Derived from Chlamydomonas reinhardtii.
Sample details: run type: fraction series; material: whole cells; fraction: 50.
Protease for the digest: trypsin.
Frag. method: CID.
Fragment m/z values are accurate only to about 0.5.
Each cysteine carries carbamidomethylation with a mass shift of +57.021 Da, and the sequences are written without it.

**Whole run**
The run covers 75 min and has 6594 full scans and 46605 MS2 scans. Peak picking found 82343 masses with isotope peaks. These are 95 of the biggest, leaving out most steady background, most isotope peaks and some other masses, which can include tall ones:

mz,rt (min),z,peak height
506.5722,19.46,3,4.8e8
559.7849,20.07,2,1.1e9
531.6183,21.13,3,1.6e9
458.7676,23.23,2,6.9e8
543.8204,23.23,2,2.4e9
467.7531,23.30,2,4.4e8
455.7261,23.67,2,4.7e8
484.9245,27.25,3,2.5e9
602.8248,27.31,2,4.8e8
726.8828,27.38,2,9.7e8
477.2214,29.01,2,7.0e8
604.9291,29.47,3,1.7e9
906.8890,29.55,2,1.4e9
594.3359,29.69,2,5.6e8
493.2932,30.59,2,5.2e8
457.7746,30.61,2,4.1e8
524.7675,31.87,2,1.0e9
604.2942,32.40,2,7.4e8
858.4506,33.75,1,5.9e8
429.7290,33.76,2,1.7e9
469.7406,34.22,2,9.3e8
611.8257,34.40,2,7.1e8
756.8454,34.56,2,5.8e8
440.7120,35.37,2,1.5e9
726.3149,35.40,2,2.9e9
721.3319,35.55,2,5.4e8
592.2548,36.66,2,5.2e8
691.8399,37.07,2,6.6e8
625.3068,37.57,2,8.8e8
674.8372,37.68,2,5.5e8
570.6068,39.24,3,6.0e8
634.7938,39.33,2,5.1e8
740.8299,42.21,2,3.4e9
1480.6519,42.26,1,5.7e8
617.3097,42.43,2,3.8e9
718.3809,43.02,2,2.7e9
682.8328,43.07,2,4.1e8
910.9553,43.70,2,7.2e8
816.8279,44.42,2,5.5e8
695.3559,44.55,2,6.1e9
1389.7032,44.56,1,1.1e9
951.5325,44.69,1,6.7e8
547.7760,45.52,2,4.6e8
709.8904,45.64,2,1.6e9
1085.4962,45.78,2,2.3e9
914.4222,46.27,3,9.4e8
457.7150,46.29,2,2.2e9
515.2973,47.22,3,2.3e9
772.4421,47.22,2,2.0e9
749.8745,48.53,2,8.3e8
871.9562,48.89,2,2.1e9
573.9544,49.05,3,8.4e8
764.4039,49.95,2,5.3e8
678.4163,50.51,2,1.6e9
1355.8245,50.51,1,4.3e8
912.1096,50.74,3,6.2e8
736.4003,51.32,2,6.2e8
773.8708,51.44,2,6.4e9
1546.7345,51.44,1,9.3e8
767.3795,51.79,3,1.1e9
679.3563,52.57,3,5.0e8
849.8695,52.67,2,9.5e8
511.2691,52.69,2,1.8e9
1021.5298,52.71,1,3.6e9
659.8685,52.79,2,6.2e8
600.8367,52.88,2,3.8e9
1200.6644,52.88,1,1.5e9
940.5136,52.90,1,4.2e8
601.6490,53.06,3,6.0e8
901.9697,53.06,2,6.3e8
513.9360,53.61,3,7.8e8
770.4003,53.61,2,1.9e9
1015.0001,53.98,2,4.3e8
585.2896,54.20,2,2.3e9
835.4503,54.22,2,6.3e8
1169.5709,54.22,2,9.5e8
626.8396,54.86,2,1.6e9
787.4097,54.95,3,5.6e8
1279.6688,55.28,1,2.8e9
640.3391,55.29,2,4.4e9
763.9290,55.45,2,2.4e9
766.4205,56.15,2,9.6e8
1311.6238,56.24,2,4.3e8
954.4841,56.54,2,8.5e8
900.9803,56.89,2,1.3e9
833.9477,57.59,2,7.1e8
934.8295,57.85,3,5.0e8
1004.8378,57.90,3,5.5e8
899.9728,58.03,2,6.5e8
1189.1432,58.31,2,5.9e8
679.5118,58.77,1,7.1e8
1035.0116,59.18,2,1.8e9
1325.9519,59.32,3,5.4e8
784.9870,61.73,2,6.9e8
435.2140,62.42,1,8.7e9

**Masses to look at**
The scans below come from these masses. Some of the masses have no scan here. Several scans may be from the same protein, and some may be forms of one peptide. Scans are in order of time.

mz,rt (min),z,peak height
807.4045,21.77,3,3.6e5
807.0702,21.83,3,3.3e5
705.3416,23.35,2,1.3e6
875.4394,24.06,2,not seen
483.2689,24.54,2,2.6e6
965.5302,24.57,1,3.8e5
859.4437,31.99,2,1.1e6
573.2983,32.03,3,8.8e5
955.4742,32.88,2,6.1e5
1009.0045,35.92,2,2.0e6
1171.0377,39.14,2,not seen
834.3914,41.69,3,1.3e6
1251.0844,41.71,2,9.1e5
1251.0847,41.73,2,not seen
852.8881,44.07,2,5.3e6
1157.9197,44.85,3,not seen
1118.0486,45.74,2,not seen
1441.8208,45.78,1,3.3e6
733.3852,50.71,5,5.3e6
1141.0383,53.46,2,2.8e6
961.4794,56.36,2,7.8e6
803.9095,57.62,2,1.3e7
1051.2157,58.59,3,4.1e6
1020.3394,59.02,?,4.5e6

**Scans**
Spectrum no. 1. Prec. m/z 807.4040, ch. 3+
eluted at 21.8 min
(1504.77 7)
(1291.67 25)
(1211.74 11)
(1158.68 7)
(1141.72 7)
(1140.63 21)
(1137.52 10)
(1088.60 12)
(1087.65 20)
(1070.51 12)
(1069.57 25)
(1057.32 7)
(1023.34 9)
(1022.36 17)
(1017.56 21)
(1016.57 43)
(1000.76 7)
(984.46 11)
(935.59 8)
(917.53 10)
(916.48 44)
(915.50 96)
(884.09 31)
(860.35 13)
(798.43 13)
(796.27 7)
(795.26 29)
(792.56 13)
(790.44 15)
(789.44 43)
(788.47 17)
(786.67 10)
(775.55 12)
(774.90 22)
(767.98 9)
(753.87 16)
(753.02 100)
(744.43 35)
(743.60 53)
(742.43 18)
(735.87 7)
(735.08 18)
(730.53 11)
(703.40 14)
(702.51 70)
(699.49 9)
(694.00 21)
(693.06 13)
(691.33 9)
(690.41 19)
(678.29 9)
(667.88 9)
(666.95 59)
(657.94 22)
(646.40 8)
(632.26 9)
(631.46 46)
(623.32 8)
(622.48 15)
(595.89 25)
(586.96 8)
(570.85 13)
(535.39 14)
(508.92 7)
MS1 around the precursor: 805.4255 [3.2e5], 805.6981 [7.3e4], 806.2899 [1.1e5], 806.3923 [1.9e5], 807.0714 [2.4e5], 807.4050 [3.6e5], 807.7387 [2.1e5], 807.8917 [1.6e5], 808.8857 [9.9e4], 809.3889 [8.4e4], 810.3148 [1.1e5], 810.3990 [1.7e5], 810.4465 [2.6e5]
Best match: TPASAAHGGASNPAAAATPQSAATAAAK picked at isotope +1
Posterior probability: 0.90
Other contenders: none
Fragment matches:
y11++: 508.92
b14-H2O++: 586.96
b14++: 595.89
b15-H2O++: 622.48
b15++: 631.46
b16-H2O++: 657.94
b16++: 666.95
y8: 690.41
y8 iso1: 691.33
y16++: 699.49
b17++: 702.51
b18++: 753.02
b19-H2O++: 792.56
y10: 915.50
y10 iso1: 916.48
b22-H2O++: 935.59
y11: 1016.57
y11 iso1: 1017.56
y12-H2O: 1069.57
y12-H2O iso1: 1070.51
y12: 1087.65
y12 iso1: 1088.60
b27++: 1137.52
y13-H2O: 1140.63
y13-H2O iso1: 1141.72
y13: 1158.68
b18: 1504.77

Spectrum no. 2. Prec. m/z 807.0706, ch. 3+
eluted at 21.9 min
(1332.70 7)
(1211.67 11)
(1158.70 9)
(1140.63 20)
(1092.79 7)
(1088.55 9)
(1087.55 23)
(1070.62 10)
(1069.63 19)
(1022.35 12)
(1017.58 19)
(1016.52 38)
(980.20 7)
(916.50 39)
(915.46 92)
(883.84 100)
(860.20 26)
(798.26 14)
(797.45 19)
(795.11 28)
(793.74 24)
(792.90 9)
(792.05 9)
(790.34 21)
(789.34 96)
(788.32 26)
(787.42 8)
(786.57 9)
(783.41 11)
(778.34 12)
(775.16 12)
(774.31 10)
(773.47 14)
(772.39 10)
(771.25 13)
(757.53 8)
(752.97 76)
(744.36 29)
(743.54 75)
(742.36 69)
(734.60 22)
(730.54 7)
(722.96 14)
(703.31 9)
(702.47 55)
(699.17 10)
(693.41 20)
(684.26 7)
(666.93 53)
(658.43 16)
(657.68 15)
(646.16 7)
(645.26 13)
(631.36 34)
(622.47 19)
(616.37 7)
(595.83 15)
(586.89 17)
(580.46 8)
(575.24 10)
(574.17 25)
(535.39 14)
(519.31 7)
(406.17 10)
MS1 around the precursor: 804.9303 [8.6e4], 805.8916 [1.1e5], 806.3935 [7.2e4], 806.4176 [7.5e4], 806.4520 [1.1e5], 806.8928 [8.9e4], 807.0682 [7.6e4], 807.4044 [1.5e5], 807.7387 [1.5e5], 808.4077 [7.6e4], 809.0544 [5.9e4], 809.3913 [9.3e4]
Best match: TPASAAHGGASNPAAAATPQSAATAAAK
Posterior probability: 0.90
Other contenders: none
Fragment matches:
b14-H2O++: 586.89
b14++: 595.83
b15-H2O++: 622.47
b15++: 631.36
b16++: 666.93
b8 or b17-H2O++: 693.41
b17++: 702.47
b18++: 752.97
y10: 915.46
y10 iso1: 916.50
b23++: 980.20
y11: 1016.52
y11 iso1: 1017.58
b12: 1022.35
y12-H2O: 1069.63
y12-H2O iso1: 1070.62
y12: 1087.55
y12 iso1: 1088.55
b26-H2O++: 1092.79
y13-H2O: 1140.63
y13: 1158.70
b16: 1332.70

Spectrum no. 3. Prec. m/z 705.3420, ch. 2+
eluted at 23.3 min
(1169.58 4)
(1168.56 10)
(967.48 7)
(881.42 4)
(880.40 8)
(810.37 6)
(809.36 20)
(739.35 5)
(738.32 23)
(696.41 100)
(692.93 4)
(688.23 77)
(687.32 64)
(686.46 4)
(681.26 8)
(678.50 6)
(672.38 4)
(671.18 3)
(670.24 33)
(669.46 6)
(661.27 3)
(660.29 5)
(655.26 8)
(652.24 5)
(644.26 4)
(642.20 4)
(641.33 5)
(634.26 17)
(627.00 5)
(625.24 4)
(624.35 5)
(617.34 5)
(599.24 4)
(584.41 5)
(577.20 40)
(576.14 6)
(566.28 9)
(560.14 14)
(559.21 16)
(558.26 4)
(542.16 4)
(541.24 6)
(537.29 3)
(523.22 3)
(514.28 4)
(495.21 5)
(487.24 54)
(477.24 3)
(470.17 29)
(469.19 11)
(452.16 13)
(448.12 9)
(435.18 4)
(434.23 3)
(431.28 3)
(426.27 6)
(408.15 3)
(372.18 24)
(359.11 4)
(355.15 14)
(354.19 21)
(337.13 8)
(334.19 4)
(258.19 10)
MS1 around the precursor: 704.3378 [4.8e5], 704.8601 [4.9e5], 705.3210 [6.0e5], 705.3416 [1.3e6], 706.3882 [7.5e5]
Best match: QLGGSSAAGGSSFGAR
Posterior probability: 0.99
Other contenders: none
Fragment matches:
b5-NH3: 426.27
y5: 537.29
y6: 624.35
y15++: 641.33
a8: 644.26
b8-NH3: 655.26
b8: 672.38
y7: 681.26
p-H2O++: 696.41
y8: 738.32
y8 iso1: 739.35
y9: 809.36
y9 iso1: 810.37
y10: 880.40
y10 iso1: 881.42
y11: 967.48
y14: 1168.56
y14 iso1: 1169.58

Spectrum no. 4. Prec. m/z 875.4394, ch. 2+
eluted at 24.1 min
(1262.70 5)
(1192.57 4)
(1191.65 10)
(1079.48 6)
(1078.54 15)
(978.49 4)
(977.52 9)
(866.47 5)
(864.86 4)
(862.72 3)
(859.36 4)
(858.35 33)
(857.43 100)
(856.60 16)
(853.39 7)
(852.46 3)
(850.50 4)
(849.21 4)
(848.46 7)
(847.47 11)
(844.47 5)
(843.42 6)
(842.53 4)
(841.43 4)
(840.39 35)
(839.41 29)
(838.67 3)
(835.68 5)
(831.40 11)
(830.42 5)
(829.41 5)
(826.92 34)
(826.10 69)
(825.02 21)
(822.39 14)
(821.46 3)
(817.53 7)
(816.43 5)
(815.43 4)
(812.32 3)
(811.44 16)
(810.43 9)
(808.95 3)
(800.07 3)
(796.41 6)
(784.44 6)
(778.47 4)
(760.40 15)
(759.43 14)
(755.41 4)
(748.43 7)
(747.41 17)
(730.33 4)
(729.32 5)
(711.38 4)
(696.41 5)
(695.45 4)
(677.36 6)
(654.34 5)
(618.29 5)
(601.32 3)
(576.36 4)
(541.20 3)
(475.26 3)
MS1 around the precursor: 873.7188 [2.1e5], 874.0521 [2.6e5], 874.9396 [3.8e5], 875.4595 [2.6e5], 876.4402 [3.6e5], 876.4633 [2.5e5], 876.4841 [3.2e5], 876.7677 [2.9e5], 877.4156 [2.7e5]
Best match: SAGGAGSALTTQATTGTAAR
Posterior probability: 0.90
Other contenders: none
Fragment matches:
y5: 475.26
b8-H2O: 541.20
y6: 576.36
b9-H2O: 654.34
y7: 677.36
b10-H2O: 755.41
b11-H2O: 856.60
y10: 977.52
y10 iso1: 978.49
y11: 1078.54
y11 iso1: 1079.48
y12: 1191.65
y12 iso1: 1192.57
y13: 1262.70

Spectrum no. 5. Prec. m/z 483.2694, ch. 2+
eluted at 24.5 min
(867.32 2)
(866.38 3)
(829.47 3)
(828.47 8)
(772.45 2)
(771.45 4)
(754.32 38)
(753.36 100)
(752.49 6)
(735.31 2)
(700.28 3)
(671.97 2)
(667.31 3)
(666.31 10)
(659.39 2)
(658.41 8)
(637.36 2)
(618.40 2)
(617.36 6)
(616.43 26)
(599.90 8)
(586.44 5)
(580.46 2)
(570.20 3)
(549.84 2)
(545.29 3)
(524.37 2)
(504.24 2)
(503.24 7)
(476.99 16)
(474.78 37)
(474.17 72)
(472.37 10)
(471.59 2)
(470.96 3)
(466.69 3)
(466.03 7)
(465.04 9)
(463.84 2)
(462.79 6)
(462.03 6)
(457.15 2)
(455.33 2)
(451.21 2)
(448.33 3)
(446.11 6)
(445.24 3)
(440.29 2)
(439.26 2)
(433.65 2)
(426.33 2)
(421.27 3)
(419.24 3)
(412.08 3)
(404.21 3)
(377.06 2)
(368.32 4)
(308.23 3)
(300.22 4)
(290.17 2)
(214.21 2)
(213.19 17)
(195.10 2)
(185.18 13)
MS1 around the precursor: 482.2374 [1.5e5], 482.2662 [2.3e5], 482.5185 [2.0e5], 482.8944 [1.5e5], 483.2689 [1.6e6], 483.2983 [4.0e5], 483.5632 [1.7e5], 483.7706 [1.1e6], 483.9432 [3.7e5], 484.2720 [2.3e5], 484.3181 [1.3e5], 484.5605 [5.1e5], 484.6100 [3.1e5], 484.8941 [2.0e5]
Best match: VLSYVEAGK
Posterior probability: 0.99
Other contenders: none
Fragment matches:
a2: 185.18
b2-H2O: 195.10
b2: 213.19
b3: 300.22
y4: 404.21
b4-H2O: 445.24
p-H2O++: 474.17
y5: 503.24
y5 iso1: 504.24
y6: 666.31
y6 iso1: 667.31
y7-H2O: 735.31
y7: 753.36
y7 iso1: 754.32
y8: 866.38
y8 iso1: 867.32

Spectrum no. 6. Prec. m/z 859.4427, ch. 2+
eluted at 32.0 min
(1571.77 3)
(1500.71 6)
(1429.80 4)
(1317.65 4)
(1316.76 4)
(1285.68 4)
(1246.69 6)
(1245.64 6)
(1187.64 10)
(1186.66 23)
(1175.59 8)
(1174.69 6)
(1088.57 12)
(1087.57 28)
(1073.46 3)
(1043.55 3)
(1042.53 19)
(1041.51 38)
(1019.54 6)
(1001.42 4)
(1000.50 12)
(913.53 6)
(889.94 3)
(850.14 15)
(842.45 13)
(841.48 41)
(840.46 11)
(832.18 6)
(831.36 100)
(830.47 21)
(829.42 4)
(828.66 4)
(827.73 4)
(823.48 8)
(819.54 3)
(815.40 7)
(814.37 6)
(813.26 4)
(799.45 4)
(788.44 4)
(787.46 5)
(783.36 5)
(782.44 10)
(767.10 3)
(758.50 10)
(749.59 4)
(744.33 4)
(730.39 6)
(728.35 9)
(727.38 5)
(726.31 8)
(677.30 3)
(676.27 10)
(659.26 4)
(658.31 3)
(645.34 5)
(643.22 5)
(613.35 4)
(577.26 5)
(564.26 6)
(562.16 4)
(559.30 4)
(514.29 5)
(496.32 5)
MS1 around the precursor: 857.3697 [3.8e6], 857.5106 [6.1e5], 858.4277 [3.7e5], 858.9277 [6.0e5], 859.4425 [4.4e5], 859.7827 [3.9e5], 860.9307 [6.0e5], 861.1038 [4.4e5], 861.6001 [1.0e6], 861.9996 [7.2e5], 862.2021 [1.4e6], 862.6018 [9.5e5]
Best match: TTTEVVSSMHTAALAAK
Posterior probability: 0.99
Other contenders: none
Fragment matches:
b5-H2O: 514.29
b6-H2O: 613.35
y7: 645.34
y15++: 758.50
y8: 782.44
y8 iso1: 783.36
b8-H2O: 787.46
y9: 913.53
y10: 1000.50
y10 iso1: 1001.42
b10: 1073.46
y11: 1087.57
y11 iso1: 1088.57
b11: 1174.69
y12: 1186.66
y12 iso1: 1187.64
b12: 1245.64
b12 iso1: 1246.69
y13: 1285.68
b13: 1316.76
b14: 1429.80
b15: 1500.71
b16: 1571.77

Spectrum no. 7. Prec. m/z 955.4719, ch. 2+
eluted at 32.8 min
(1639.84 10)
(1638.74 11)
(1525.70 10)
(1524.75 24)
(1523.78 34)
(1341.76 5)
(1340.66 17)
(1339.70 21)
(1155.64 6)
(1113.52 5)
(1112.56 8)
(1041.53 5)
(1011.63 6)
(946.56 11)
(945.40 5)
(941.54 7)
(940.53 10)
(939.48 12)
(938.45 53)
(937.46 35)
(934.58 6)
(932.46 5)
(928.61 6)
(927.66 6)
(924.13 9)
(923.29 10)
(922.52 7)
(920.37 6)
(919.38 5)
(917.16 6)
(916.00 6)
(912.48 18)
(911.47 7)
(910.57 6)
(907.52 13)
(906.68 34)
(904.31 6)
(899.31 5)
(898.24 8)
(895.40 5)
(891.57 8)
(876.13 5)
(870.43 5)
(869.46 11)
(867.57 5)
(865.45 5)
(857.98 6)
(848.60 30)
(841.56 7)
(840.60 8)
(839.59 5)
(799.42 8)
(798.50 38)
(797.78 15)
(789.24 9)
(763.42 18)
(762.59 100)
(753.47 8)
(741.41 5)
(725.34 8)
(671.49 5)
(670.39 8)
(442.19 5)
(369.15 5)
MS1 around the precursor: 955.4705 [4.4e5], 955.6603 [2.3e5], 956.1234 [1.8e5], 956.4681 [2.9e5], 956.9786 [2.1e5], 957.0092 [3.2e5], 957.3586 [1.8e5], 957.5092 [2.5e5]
Best match: DVTAPSPSGSAAAGGGGGGALPR
Posterior probability: 0.99
Other contenders: none
Fragment matches:
b4-H2O: 369.15
y17++: 670.39
y9: 741.41
y19-H2O++: 753.47
y19++: 762.59
y10: 798.50
y10 iso1: 799.42
y21-H2O++: 839.59
y21++: 848.60
y11: 869.46
y11 iso1: 870.43
y22++: 898.24
y12-H2O: 922.52
y12: 940.53
y12 iso1: 941.54
p-H2O++: 946.56
y13: 1011.63
b12: 1041.53
b13: 1112.56
b13 iso1: 1113.52
y15: 1155.64
y17: 1339.70
b17: 1340.66
b17 iso1: 1341.76
y19: 1523.78
y19 iso1: 1524.75
b21: 1638.74
b21 iso1: 1639.84

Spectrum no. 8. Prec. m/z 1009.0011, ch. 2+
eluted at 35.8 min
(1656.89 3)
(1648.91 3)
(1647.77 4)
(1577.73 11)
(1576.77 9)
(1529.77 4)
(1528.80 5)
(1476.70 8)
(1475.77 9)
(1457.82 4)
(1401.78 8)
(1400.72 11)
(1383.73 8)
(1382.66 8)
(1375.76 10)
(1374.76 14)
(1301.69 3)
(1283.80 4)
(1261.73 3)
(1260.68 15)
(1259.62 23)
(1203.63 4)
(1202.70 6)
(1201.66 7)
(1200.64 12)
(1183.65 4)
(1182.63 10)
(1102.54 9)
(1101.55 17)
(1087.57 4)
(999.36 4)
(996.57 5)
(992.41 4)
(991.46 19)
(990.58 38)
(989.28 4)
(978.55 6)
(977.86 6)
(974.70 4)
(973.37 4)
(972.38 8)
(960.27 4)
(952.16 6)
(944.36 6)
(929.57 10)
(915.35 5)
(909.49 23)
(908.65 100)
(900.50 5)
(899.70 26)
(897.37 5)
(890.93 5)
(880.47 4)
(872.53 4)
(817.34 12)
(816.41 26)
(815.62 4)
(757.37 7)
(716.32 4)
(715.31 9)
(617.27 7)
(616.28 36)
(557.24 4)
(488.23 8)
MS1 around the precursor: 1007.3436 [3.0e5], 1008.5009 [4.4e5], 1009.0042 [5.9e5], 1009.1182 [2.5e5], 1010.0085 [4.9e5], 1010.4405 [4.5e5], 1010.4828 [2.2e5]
Best match: not identified

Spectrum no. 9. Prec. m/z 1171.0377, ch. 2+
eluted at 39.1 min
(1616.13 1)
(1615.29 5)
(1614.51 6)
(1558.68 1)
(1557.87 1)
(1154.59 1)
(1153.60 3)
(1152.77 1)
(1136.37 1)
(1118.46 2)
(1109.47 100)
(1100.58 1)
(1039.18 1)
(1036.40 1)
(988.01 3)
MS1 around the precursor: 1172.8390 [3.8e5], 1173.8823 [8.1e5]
Best match: SVALYGDMSSTESGSGPSTSAPPR
Posterior probability: 0.60
Other contenders: none
Fragment matches: nothing assigned

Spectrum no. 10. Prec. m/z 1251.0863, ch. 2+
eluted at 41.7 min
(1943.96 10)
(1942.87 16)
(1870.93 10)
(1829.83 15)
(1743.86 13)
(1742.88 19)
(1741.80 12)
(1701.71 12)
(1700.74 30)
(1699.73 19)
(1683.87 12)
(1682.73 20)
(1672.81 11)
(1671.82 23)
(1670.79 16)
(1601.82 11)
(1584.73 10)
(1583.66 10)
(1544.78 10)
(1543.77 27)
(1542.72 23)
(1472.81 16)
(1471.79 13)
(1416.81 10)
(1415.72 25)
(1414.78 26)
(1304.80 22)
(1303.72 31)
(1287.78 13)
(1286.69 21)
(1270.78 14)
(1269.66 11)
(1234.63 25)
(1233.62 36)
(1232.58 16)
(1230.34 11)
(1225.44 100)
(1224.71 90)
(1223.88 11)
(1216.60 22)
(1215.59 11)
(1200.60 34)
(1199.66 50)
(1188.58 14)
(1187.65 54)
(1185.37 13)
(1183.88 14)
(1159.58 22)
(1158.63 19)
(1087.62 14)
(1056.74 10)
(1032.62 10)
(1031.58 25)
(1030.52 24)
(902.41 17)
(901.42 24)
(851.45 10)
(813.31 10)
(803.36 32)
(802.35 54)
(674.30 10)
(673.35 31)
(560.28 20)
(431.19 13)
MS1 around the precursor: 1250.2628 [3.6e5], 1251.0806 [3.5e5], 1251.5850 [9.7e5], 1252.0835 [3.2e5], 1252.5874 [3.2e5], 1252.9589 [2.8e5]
Best match: EMELEQAQQQQQEVELEQQR
Posterior probability: 0.99
Other contenders: none
Fragment matches:
y3: 431.19
y4: 560.28
y5: 673.35
y5 iso1: 674.30
y6: 802.35
y6 iso1: 803.36
b7-H2O: 813.31
y7: 901.42
y7 iso1: 902.41
y8: 1030.52
y17++: 1056.74
y9: 1158.63
b10: 1215.59
y10: 1286.69
y10 iso1: 1287.78
y11: 1414.78
y11 iso1: 1415.72
b12: 1471.79
y12: 1542.72
y12 iso1: 1543.77
b13-NH3: 1583.66
b13-NH3 iso1: 1584.73
y13: 1670.79
b14-NH3: 1682.73
b14-NH3 iso1: 1683.87
b14: 1699.73
y14: 1741.80

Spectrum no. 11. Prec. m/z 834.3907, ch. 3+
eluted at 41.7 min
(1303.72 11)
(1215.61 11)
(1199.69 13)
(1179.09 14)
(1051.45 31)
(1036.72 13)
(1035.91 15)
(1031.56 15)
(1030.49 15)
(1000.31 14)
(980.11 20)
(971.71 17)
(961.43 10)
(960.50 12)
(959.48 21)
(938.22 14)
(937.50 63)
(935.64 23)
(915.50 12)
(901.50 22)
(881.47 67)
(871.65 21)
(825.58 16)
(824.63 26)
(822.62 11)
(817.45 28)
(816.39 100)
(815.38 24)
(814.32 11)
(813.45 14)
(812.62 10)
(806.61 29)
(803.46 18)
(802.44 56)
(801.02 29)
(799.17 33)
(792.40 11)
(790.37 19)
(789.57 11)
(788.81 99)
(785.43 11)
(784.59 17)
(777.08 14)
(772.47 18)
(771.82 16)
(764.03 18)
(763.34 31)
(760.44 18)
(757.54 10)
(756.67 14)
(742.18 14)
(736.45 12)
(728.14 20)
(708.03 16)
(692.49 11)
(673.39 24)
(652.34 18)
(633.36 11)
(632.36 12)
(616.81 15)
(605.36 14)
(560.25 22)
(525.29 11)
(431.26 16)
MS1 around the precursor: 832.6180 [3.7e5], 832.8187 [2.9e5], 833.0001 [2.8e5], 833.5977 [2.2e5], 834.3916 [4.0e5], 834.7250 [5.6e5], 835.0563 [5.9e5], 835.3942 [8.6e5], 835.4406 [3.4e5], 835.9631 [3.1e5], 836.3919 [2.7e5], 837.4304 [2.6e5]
The same neutral mass as scan 10, at another charge and at about the same time. The peaks in common include that scan's b10, y3, y4, y5, y6, y7 and y8.
Best match: EMELEQAQQQQQEVELEQQR
Posterior probability: 0.99
Other contenders: none
Fragment matches:
y3: 431.26
y4: 560.25
b5: 632.36
y5: 673.39
y11++: 708.03
b12++: 736.45
b6: 760.44
y12++: 771.82
b13++: 801.02
y6: 802.44
y6 iso1: 803.46
y14++: 871.65
y7: 901.50
y15++: 935.64
b8: 959.48
b8 iso1: 960.50
b16++: 971.71
y16++: 1000.31
y8: 1030.49
b17++: 1035.91
b10: 1215.61

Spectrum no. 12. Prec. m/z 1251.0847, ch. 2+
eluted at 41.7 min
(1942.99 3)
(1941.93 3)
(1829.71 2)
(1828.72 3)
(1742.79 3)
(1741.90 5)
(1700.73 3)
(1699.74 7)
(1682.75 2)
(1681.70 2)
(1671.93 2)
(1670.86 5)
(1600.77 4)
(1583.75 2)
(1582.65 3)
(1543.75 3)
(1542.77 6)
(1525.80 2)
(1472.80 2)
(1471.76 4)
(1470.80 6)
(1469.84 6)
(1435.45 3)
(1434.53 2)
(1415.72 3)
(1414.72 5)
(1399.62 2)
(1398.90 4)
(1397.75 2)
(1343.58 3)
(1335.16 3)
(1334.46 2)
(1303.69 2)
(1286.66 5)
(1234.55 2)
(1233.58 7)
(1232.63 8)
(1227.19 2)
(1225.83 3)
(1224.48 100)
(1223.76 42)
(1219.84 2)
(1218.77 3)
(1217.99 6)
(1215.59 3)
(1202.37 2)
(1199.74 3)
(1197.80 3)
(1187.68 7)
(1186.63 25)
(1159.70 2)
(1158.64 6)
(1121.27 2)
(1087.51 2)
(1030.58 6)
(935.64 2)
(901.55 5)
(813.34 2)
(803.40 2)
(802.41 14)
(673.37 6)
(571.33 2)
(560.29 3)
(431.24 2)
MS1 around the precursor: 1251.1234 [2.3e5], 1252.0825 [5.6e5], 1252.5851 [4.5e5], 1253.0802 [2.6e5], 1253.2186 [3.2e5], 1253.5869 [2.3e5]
The same precursor as scan 10 and at about the same time. The peaks in common include scan 10's y7, y8, y9, y10, y11, y12, y13 and y14.
Best match: EMELEQAQQQQQEVELEQQR
Posterior probability: 0.99
Other contenders: none
Fragment matches:
y3: 431.24
y4: 560.29
y5: 673.37
y6: 802.41
b7-H2O: 813.34
y7: 901.55
y15++: 935.64
y8: 1030.58
b9: 1087.51
y9: 1158.64
y9 iso1: 1159.70
y19++: 1186.63
b10: 1215.59
y10: 1286.66
b11: 1343.58
y11-NH3: 1397.75
y11: 1414.72
y11 iso1: 1415.72
y12-NH3: 1525.80
y12: 1542.77
y12 iso1: 1543.75
b13-H2O: 1582.65
b13: 1600.77
y13: 1670.86
y13 iso1: 1671.93
b14-H2O: 1681.70
b14: 1699.74
b14 iso1: 1700.73
y14: 1741.90
y14 iso1: 1742.79
b15: 1828.72
b15 iso1: 1829.71
b16: 1941.93
b16 iso1: 1942.99

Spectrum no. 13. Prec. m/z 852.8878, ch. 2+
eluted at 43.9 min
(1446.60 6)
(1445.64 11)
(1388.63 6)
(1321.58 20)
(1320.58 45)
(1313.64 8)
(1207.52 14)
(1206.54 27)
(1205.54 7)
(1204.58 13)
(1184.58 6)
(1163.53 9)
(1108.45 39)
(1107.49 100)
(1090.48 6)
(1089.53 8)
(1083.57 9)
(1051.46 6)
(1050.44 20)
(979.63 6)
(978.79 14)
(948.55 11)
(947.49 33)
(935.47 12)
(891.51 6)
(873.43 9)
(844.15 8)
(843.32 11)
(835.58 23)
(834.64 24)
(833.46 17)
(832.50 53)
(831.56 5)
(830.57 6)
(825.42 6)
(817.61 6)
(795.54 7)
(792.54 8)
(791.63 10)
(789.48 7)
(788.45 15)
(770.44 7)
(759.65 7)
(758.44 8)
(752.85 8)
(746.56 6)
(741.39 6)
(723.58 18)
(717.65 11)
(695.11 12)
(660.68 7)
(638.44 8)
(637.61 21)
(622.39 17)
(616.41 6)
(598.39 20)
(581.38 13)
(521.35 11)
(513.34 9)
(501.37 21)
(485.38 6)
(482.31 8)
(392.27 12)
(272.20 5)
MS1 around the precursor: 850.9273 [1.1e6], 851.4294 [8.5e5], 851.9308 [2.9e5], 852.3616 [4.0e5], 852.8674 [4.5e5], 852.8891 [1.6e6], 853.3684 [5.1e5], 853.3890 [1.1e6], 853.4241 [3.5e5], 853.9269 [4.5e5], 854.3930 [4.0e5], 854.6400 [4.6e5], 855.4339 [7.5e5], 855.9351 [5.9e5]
Best match: AEAINVCDPLTEGCR
Posterior probability: 0.99
Other contenders: none
Fragment matches:
b3: 272.20
y3: 392.27
b5-NH3: 482.31
y4: 521.35
b6-NH3: 581.38
b6: 598.39
y5: 622.39
y12++: 717.65
b7-NH3: 741.39
y13++: 752.85
b7: 758.44
y14++: 817.61
y7: 832.50
y7 iso1: 833.46
b8: 873.43
y8: 947.49
y8 iso1: 948.55
b10: 1083.57
y9-H2O: 1089.53
y9: 1107.49
y9 iso1: 1108.45
b11: 1184.58
y10: 1206.54
y10 iso1: 1207.52
b12: 1313.64
y11: 1320.58
y11 iso1: 1321.58

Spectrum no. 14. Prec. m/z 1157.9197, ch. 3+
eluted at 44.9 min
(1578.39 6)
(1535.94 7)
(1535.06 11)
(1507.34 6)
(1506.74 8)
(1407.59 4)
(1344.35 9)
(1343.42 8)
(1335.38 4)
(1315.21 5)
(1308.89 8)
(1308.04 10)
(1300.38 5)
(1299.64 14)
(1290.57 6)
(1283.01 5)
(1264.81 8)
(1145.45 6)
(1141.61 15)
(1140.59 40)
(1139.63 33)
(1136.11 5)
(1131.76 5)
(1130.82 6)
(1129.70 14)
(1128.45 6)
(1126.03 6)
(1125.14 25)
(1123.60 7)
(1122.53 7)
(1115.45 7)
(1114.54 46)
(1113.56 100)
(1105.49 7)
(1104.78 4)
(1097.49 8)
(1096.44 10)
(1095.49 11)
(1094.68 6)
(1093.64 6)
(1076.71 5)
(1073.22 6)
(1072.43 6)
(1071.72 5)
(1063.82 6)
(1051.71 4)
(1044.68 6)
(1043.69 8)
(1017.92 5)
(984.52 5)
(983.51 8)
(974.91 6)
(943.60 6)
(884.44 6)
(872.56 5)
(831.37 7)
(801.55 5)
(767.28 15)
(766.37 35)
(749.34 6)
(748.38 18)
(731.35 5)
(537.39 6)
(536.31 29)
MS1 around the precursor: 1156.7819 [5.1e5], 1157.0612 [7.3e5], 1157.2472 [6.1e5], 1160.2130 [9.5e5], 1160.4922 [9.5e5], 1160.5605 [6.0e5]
Best match: VGSASGPTQASGDVLGTQ(deam)HTTASGGSITAAGGVISAAAR picked at isotope +2
Posterior probability: 0.60
Other contenders: VGSASGPTQASGDVLGTQHTTASGGSITAAGGVISAAAR picked at isotope +3 0.20
Fragment matches for the first candidate:
y9: 801.55
y10: 872.56
b12-NH3: 983.51
b12-NH3 iso1: 984.52
y23++: 1043.69
b25++: 1113.56
y13-H2O: 1139.63
y13-NH3: 1140.59
y13-NH3 iso1: 1141.61
b29++ or a15: 1299.64
y29++: 1308.04
b30++: 1335.38
y30++: 1343.42
y34++: 1535.06
y35++: 1578.39

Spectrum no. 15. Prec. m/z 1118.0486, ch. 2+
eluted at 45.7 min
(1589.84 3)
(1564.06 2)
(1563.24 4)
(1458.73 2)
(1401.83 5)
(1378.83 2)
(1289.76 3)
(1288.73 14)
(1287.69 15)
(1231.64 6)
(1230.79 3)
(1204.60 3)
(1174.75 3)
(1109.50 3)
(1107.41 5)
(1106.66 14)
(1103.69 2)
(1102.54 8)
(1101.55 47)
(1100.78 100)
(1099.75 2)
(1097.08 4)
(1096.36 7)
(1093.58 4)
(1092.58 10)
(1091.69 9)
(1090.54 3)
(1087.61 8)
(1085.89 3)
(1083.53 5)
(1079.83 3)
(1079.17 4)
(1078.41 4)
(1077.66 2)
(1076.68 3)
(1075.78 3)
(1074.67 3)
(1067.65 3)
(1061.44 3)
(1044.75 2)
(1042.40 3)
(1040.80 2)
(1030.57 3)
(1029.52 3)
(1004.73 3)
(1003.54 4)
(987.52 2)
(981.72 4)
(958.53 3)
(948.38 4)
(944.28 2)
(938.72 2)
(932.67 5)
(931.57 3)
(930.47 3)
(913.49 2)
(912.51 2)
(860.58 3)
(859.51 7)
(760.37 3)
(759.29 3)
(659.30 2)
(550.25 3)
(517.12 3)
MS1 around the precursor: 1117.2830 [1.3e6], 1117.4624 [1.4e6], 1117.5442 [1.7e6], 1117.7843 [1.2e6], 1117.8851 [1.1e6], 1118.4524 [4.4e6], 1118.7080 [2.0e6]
Best match: SWGGSATSTIGGGSAVVTAAASSPR
Posterior probability: 0.90
Other contenders: none
Fragment matches:
y7: 659.30
y8: 760.37
y9: 859.51
y9 iso1: 860.58
b10-H2O: 930.47
b10: 948.38
y10: 958.53
b11-H2O: 987.52
y11: 1029.52
a13: 1091.69
y14: 1230.79
y15: 1287.69
y15 iso1: 1288.73

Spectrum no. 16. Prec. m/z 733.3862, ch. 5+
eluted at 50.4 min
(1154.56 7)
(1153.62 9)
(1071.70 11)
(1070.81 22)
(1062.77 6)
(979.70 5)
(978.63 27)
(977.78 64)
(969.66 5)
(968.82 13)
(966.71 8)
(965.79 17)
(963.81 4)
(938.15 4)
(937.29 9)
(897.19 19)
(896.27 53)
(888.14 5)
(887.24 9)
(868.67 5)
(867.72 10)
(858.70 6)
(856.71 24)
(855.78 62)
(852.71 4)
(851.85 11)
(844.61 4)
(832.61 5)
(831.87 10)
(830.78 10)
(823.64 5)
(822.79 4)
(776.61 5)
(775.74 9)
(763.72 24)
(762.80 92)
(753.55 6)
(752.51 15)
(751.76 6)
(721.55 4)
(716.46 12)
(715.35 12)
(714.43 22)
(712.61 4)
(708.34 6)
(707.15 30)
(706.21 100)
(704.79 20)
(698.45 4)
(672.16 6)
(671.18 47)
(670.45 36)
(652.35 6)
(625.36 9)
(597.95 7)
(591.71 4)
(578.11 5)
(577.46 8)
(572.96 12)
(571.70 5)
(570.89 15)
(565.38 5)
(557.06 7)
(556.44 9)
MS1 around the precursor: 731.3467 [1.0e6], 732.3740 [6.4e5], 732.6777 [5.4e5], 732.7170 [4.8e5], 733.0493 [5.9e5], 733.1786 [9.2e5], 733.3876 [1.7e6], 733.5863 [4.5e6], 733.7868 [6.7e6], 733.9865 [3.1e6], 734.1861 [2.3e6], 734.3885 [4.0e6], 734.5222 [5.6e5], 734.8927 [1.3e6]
Best match: AEGAQLLTGGGRPAGAPGTAGYWLAPTVFAGVKPHMR
Posterior probability: 0.90
Other contenders: none
Fragment matches:
b12++: 556.44
y12++: 670.45
y13++: 706.21
y14++: 762.80
y15++: 855.78
b20++: 867.72
b21++: 896.27
y16++ or b11-H2O: 937.29
y17++: 965.79
b22++: 977.78
b23++: 1070.81
b25-H2O++: 1153.62

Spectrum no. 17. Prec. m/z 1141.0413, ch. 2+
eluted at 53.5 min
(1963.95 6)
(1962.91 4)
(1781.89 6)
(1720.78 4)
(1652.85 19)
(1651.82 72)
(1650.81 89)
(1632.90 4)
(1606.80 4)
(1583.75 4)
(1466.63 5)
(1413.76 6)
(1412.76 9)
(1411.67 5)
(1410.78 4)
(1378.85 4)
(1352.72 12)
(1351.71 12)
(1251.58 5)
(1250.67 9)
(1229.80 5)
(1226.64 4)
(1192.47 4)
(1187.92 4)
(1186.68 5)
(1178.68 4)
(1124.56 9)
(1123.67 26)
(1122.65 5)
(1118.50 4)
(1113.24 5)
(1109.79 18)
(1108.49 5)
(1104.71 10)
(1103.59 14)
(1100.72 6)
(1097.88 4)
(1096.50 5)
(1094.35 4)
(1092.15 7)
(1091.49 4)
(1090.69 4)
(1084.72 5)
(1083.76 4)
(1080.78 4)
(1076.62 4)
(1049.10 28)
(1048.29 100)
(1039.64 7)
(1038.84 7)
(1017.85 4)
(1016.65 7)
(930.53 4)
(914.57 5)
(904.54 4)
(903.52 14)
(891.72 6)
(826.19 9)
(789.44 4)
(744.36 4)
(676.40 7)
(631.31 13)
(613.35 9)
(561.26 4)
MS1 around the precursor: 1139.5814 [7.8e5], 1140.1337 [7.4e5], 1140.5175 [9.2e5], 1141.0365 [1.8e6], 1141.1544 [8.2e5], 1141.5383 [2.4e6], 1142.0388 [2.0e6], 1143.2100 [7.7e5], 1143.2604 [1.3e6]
Best match: VSPESMPSDTFSLNIDEIGSR
Posterior probability: 0.99
Other contenders: none
Fragment matches:
y5: 561.26
b6-H2O: 613.35
b6: 631.31
y6: 676.40
y7: 789.44
y15++: 826.19
y8: 903.52
y8 iso1: 904.54
b9: 930.53
y9: 1016.65
y9 iso1: 1017.85
y19++: 1048.29
y20++: 1091.49
y10: 1103.59
y10 iso1: 1104.71
b11: 1178.68
y11: 1250.67
y11 iso1: 1251.58
y12: 1351.71
y12 iso1: 1352.72
y13: 1466.63
y15-H2O: 1632.90
y15: 1650.81
y15 iso1: 1651.82
b16: 1720.78
y16: 1781.89
b18: 1962.91
b18 iso1: 1963.95

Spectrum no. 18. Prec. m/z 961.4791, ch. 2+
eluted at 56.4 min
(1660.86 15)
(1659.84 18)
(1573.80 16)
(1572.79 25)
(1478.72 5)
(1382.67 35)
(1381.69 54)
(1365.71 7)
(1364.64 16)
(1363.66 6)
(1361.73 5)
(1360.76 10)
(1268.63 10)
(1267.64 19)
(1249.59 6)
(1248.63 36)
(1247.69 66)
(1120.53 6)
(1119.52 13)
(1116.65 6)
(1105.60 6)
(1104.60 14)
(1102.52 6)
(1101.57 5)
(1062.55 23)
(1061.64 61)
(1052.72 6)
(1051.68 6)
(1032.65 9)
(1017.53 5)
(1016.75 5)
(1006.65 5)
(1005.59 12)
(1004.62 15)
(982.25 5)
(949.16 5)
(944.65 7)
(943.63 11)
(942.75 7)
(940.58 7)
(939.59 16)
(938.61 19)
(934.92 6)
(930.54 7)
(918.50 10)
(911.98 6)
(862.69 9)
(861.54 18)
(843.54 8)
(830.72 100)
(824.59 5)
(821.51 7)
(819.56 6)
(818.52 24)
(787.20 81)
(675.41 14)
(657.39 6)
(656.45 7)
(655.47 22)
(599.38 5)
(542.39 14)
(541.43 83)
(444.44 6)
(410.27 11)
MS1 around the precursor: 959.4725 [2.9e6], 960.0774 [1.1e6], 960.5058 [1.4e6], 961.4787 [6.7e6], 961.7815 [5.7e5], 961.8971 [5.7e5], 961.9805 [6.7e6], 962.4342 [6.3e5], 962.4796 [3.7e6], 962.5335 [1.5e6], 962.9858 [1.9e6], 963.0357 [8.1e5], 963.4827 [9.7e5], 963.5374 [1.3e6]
Best match: YVSPDIWGWYNPPSKL
Posterior probability: 0.99
Other contenders: none
Fragment matches:
y4: 444.44
y5: 541.43
y5 iso1: 542.39
y6: 655.47
y6 iso1: 656.45
b6: 675.41
y13++: 787.20
y7: 818.52
y7 iso1: 819.56
y14-H2O++: 821.51
y14++: 830.72
b7-H2O: 843.54
b7: 861.54
b7 iso1: 862.69
b8: 918.50
y8: 1004.62
y9: 1061.64
y9 iso1: 1062.55
b9: 1104.60
b9 iso1: 1105.60
y10: 1247.69
y10 iso1: 1248.63
b10: 1267.64
b10 iso1: 1268.63
y11: 1360.76
y11 iso1: 1361.73
b11-H2O: 1363.66
b11-NH3: 1364.64
b11-NH3 iso1: 1365.71
b11: 1381.69
b11 iso1: 1382.67
b12: 1478.72
y13: 1572.79
y13 iso1: 1573.80
y14: 1659.84
y14 iso1: 1660.86

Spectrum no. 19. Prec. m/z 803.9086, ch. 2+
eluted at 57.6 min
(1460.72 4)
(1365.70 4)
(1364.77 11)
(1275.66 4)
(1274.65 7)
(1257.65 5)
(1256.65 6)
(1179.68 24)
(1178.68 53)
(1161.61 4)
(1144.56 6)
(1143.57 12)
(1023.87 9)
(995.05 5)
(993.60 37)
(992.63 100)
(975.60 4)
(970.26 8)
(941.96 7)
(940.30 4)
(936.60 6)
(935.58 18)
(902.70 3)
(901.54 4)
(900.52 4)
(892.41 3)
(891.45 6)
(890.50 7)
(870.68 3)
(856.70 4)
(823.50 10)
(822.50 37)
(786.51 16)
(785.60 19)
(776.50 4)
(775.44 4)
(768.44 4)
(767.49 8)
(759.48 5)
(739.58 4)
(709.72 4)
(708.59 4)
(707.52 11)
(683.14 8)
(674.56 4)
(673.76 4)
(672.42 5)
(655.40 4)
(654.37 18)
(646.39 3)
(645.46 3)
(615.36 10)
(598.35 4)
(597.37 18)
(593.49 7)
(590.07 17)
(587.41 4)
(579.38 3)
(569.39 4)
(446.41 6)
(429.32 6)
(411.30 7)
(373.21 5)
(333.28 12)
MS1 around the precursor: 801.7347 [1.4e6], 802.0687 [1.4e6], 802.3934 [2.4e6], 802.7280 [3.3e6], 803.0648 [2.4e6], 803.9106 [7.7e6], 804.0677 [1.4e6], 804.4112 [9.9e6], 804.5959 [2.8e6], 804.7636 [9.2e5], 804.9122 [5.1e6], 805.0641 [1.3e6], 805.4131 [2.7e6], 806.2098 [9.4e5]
Best match: ELGEWGLDNFLSVK
Posterior probability: 0.99
Other contenders: none
Fragment matches:
y3: 333.28
b4-H2O: 411.30
y4: 446.41
a5: 587.41
y10++: 590.07
y5: 593.49
b5-H2O: 597.37
b5: 615.36
b6-H2O: 654.37
b6-H2O iso1: 655.40
b6: 672.42
y6: 707.52
y6 iso1: 708.59
y13++: 739.58
b7-H2O: 767.49
b7-H2O iso1: 768.44
b7: 785.60
y7: 822.50
y7 iso1: 823.50
b8: 900.52
y8: 935.58
y8 iso1: 936.60
y9-NH3: 975.60
y9: 992.63
y9 iso1: 993.60
b10-H2O: 1143.57
b10: 1161.61
y10: 1178.68
y10 iso1: 1179.68
b11-H2O: 1256.65
b11: 1274.65
b11 iso1: 1275.66
y12: 1364.77
y12 iso1: 1365.70

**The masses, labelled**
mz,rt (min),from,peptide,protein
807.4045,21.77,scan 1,TPASAAHGGASNPAAAATPQSAATAAAK picked at isotope +1,Uncharacterized protein (A0A2K3CV55)
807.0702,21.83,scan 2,TPASAAHGGASNPAAAATPQSAATAAAK,Uncharacterized protein (A0A2K3CV55)
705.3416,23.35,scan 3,QLGGSSAAGGSSFGAR,Uncharacterized protein (A0A2K3CV55)
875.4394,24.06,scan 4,SAGGAGSALTTQATTGTAAR,Uncharacterized protein (A0A2K3CV55)
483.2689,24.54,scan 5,VLSYVEAGK,Aldehyde dehydrogenase domain-containing protein (A8JAX9)
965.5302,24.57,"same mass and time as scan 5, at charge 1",VLSYVEAGK,Aldehyde dehydrogenase domain-containing protein (A8JAX9)
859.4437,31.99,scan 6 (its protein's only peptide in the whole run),TTTEVVSSMHTAALAAK,Uncharacterized protein (A0A2K3DPR9) (rests on one peptide)
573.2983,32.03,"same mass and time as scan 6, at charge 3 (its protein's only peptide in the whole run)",TTTEVVSSMHTAALAAK,Uncharacterized protein (A0A2K3DPR9) (rests on one peptide)
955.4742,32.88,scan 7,DVTAPSPSGSAAAGGGGGGALPR,Uncharacterized protein (A0A2K3CV55)
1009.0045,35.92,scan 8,no label,-
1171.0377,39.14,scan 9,SVALYGDMSSTESGSGPSTSAPPR (uncertain),"EF-hand domain-containing protein (A0A2K3DYQ5), if the peptide is right"
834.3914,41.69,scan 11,EMELEQAQQQQQEVELEQQR,Uncharacterized protein (A0A2K3CV55)
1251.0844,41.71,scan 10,EMELEQAQQQQQEVELEQQR,Uncharacterized protein (A0A2K3CV55)
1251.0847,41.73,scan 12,EMELEQAQQQQQEVELEQQR,Uncharacterized protein (A0A2K3CV55)
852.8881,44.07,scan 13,AEAINVCDPLTEGCR,Aldehyde dehydrogenase domain-containing protein (A8JAX9)
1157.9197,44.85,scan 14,VGSASGPTQASGDVLGTQ(deam)HTTASGGSITAAGGVISAAAR picked at isotope +2 (uncertain),"Uncharacterized protein (A0A2K3CV55), if the peptide is right"
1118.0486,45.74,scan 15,SWGGSATSTIGGGSAVVTAAASSPR,Uncharacterized protein (A0A2K3CV55)
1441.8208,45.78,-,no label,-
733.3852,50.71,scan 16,AEGAQLLTGGGRPAGAPGTAGYWLAPTVFAGVKPHMR,Aldehyde dehydrogenase domain-containing protein (A8JAX9)
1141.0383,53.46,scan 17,VSPESMPSDTFSLNIDEIGSR,Uncharacterized protein (A0A2K3CV55)
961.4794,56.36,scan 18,YVSPDIWGWYNPPSKL,Aldehyde dehydrogenase domain-containing protein (A8JAX9)
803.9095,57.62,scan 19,ELGEWGLDNFLSVK,Aldehyde dehydrogenase domain-containing protein (A8JAX9)
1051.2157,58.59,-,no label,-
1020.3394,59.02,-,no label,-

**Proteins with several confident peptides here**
- Scans 1, 2, 3, 4, 7, 10, 11, 12, 15 and 17: 7 peptides of Uncharacterized protein (CHLRE_16g680150v5, A0A2K3CV55). These scans cover residues 180-207, 255-274, 543-565, 717-736, 960-975, 1324-1344 and 1362-1386 of its 3179 residues. Scan 14 may belong here too.
- Scans 5, 13, 16, 18 and 19: 5 peptides of Aldehyde dehydrogenase domain-containing protein (CHLRE_13g605650v5, A8JAX9). These scans cover residues 317-331, 344-389, 471-484 and 489-504 of its 504 residues.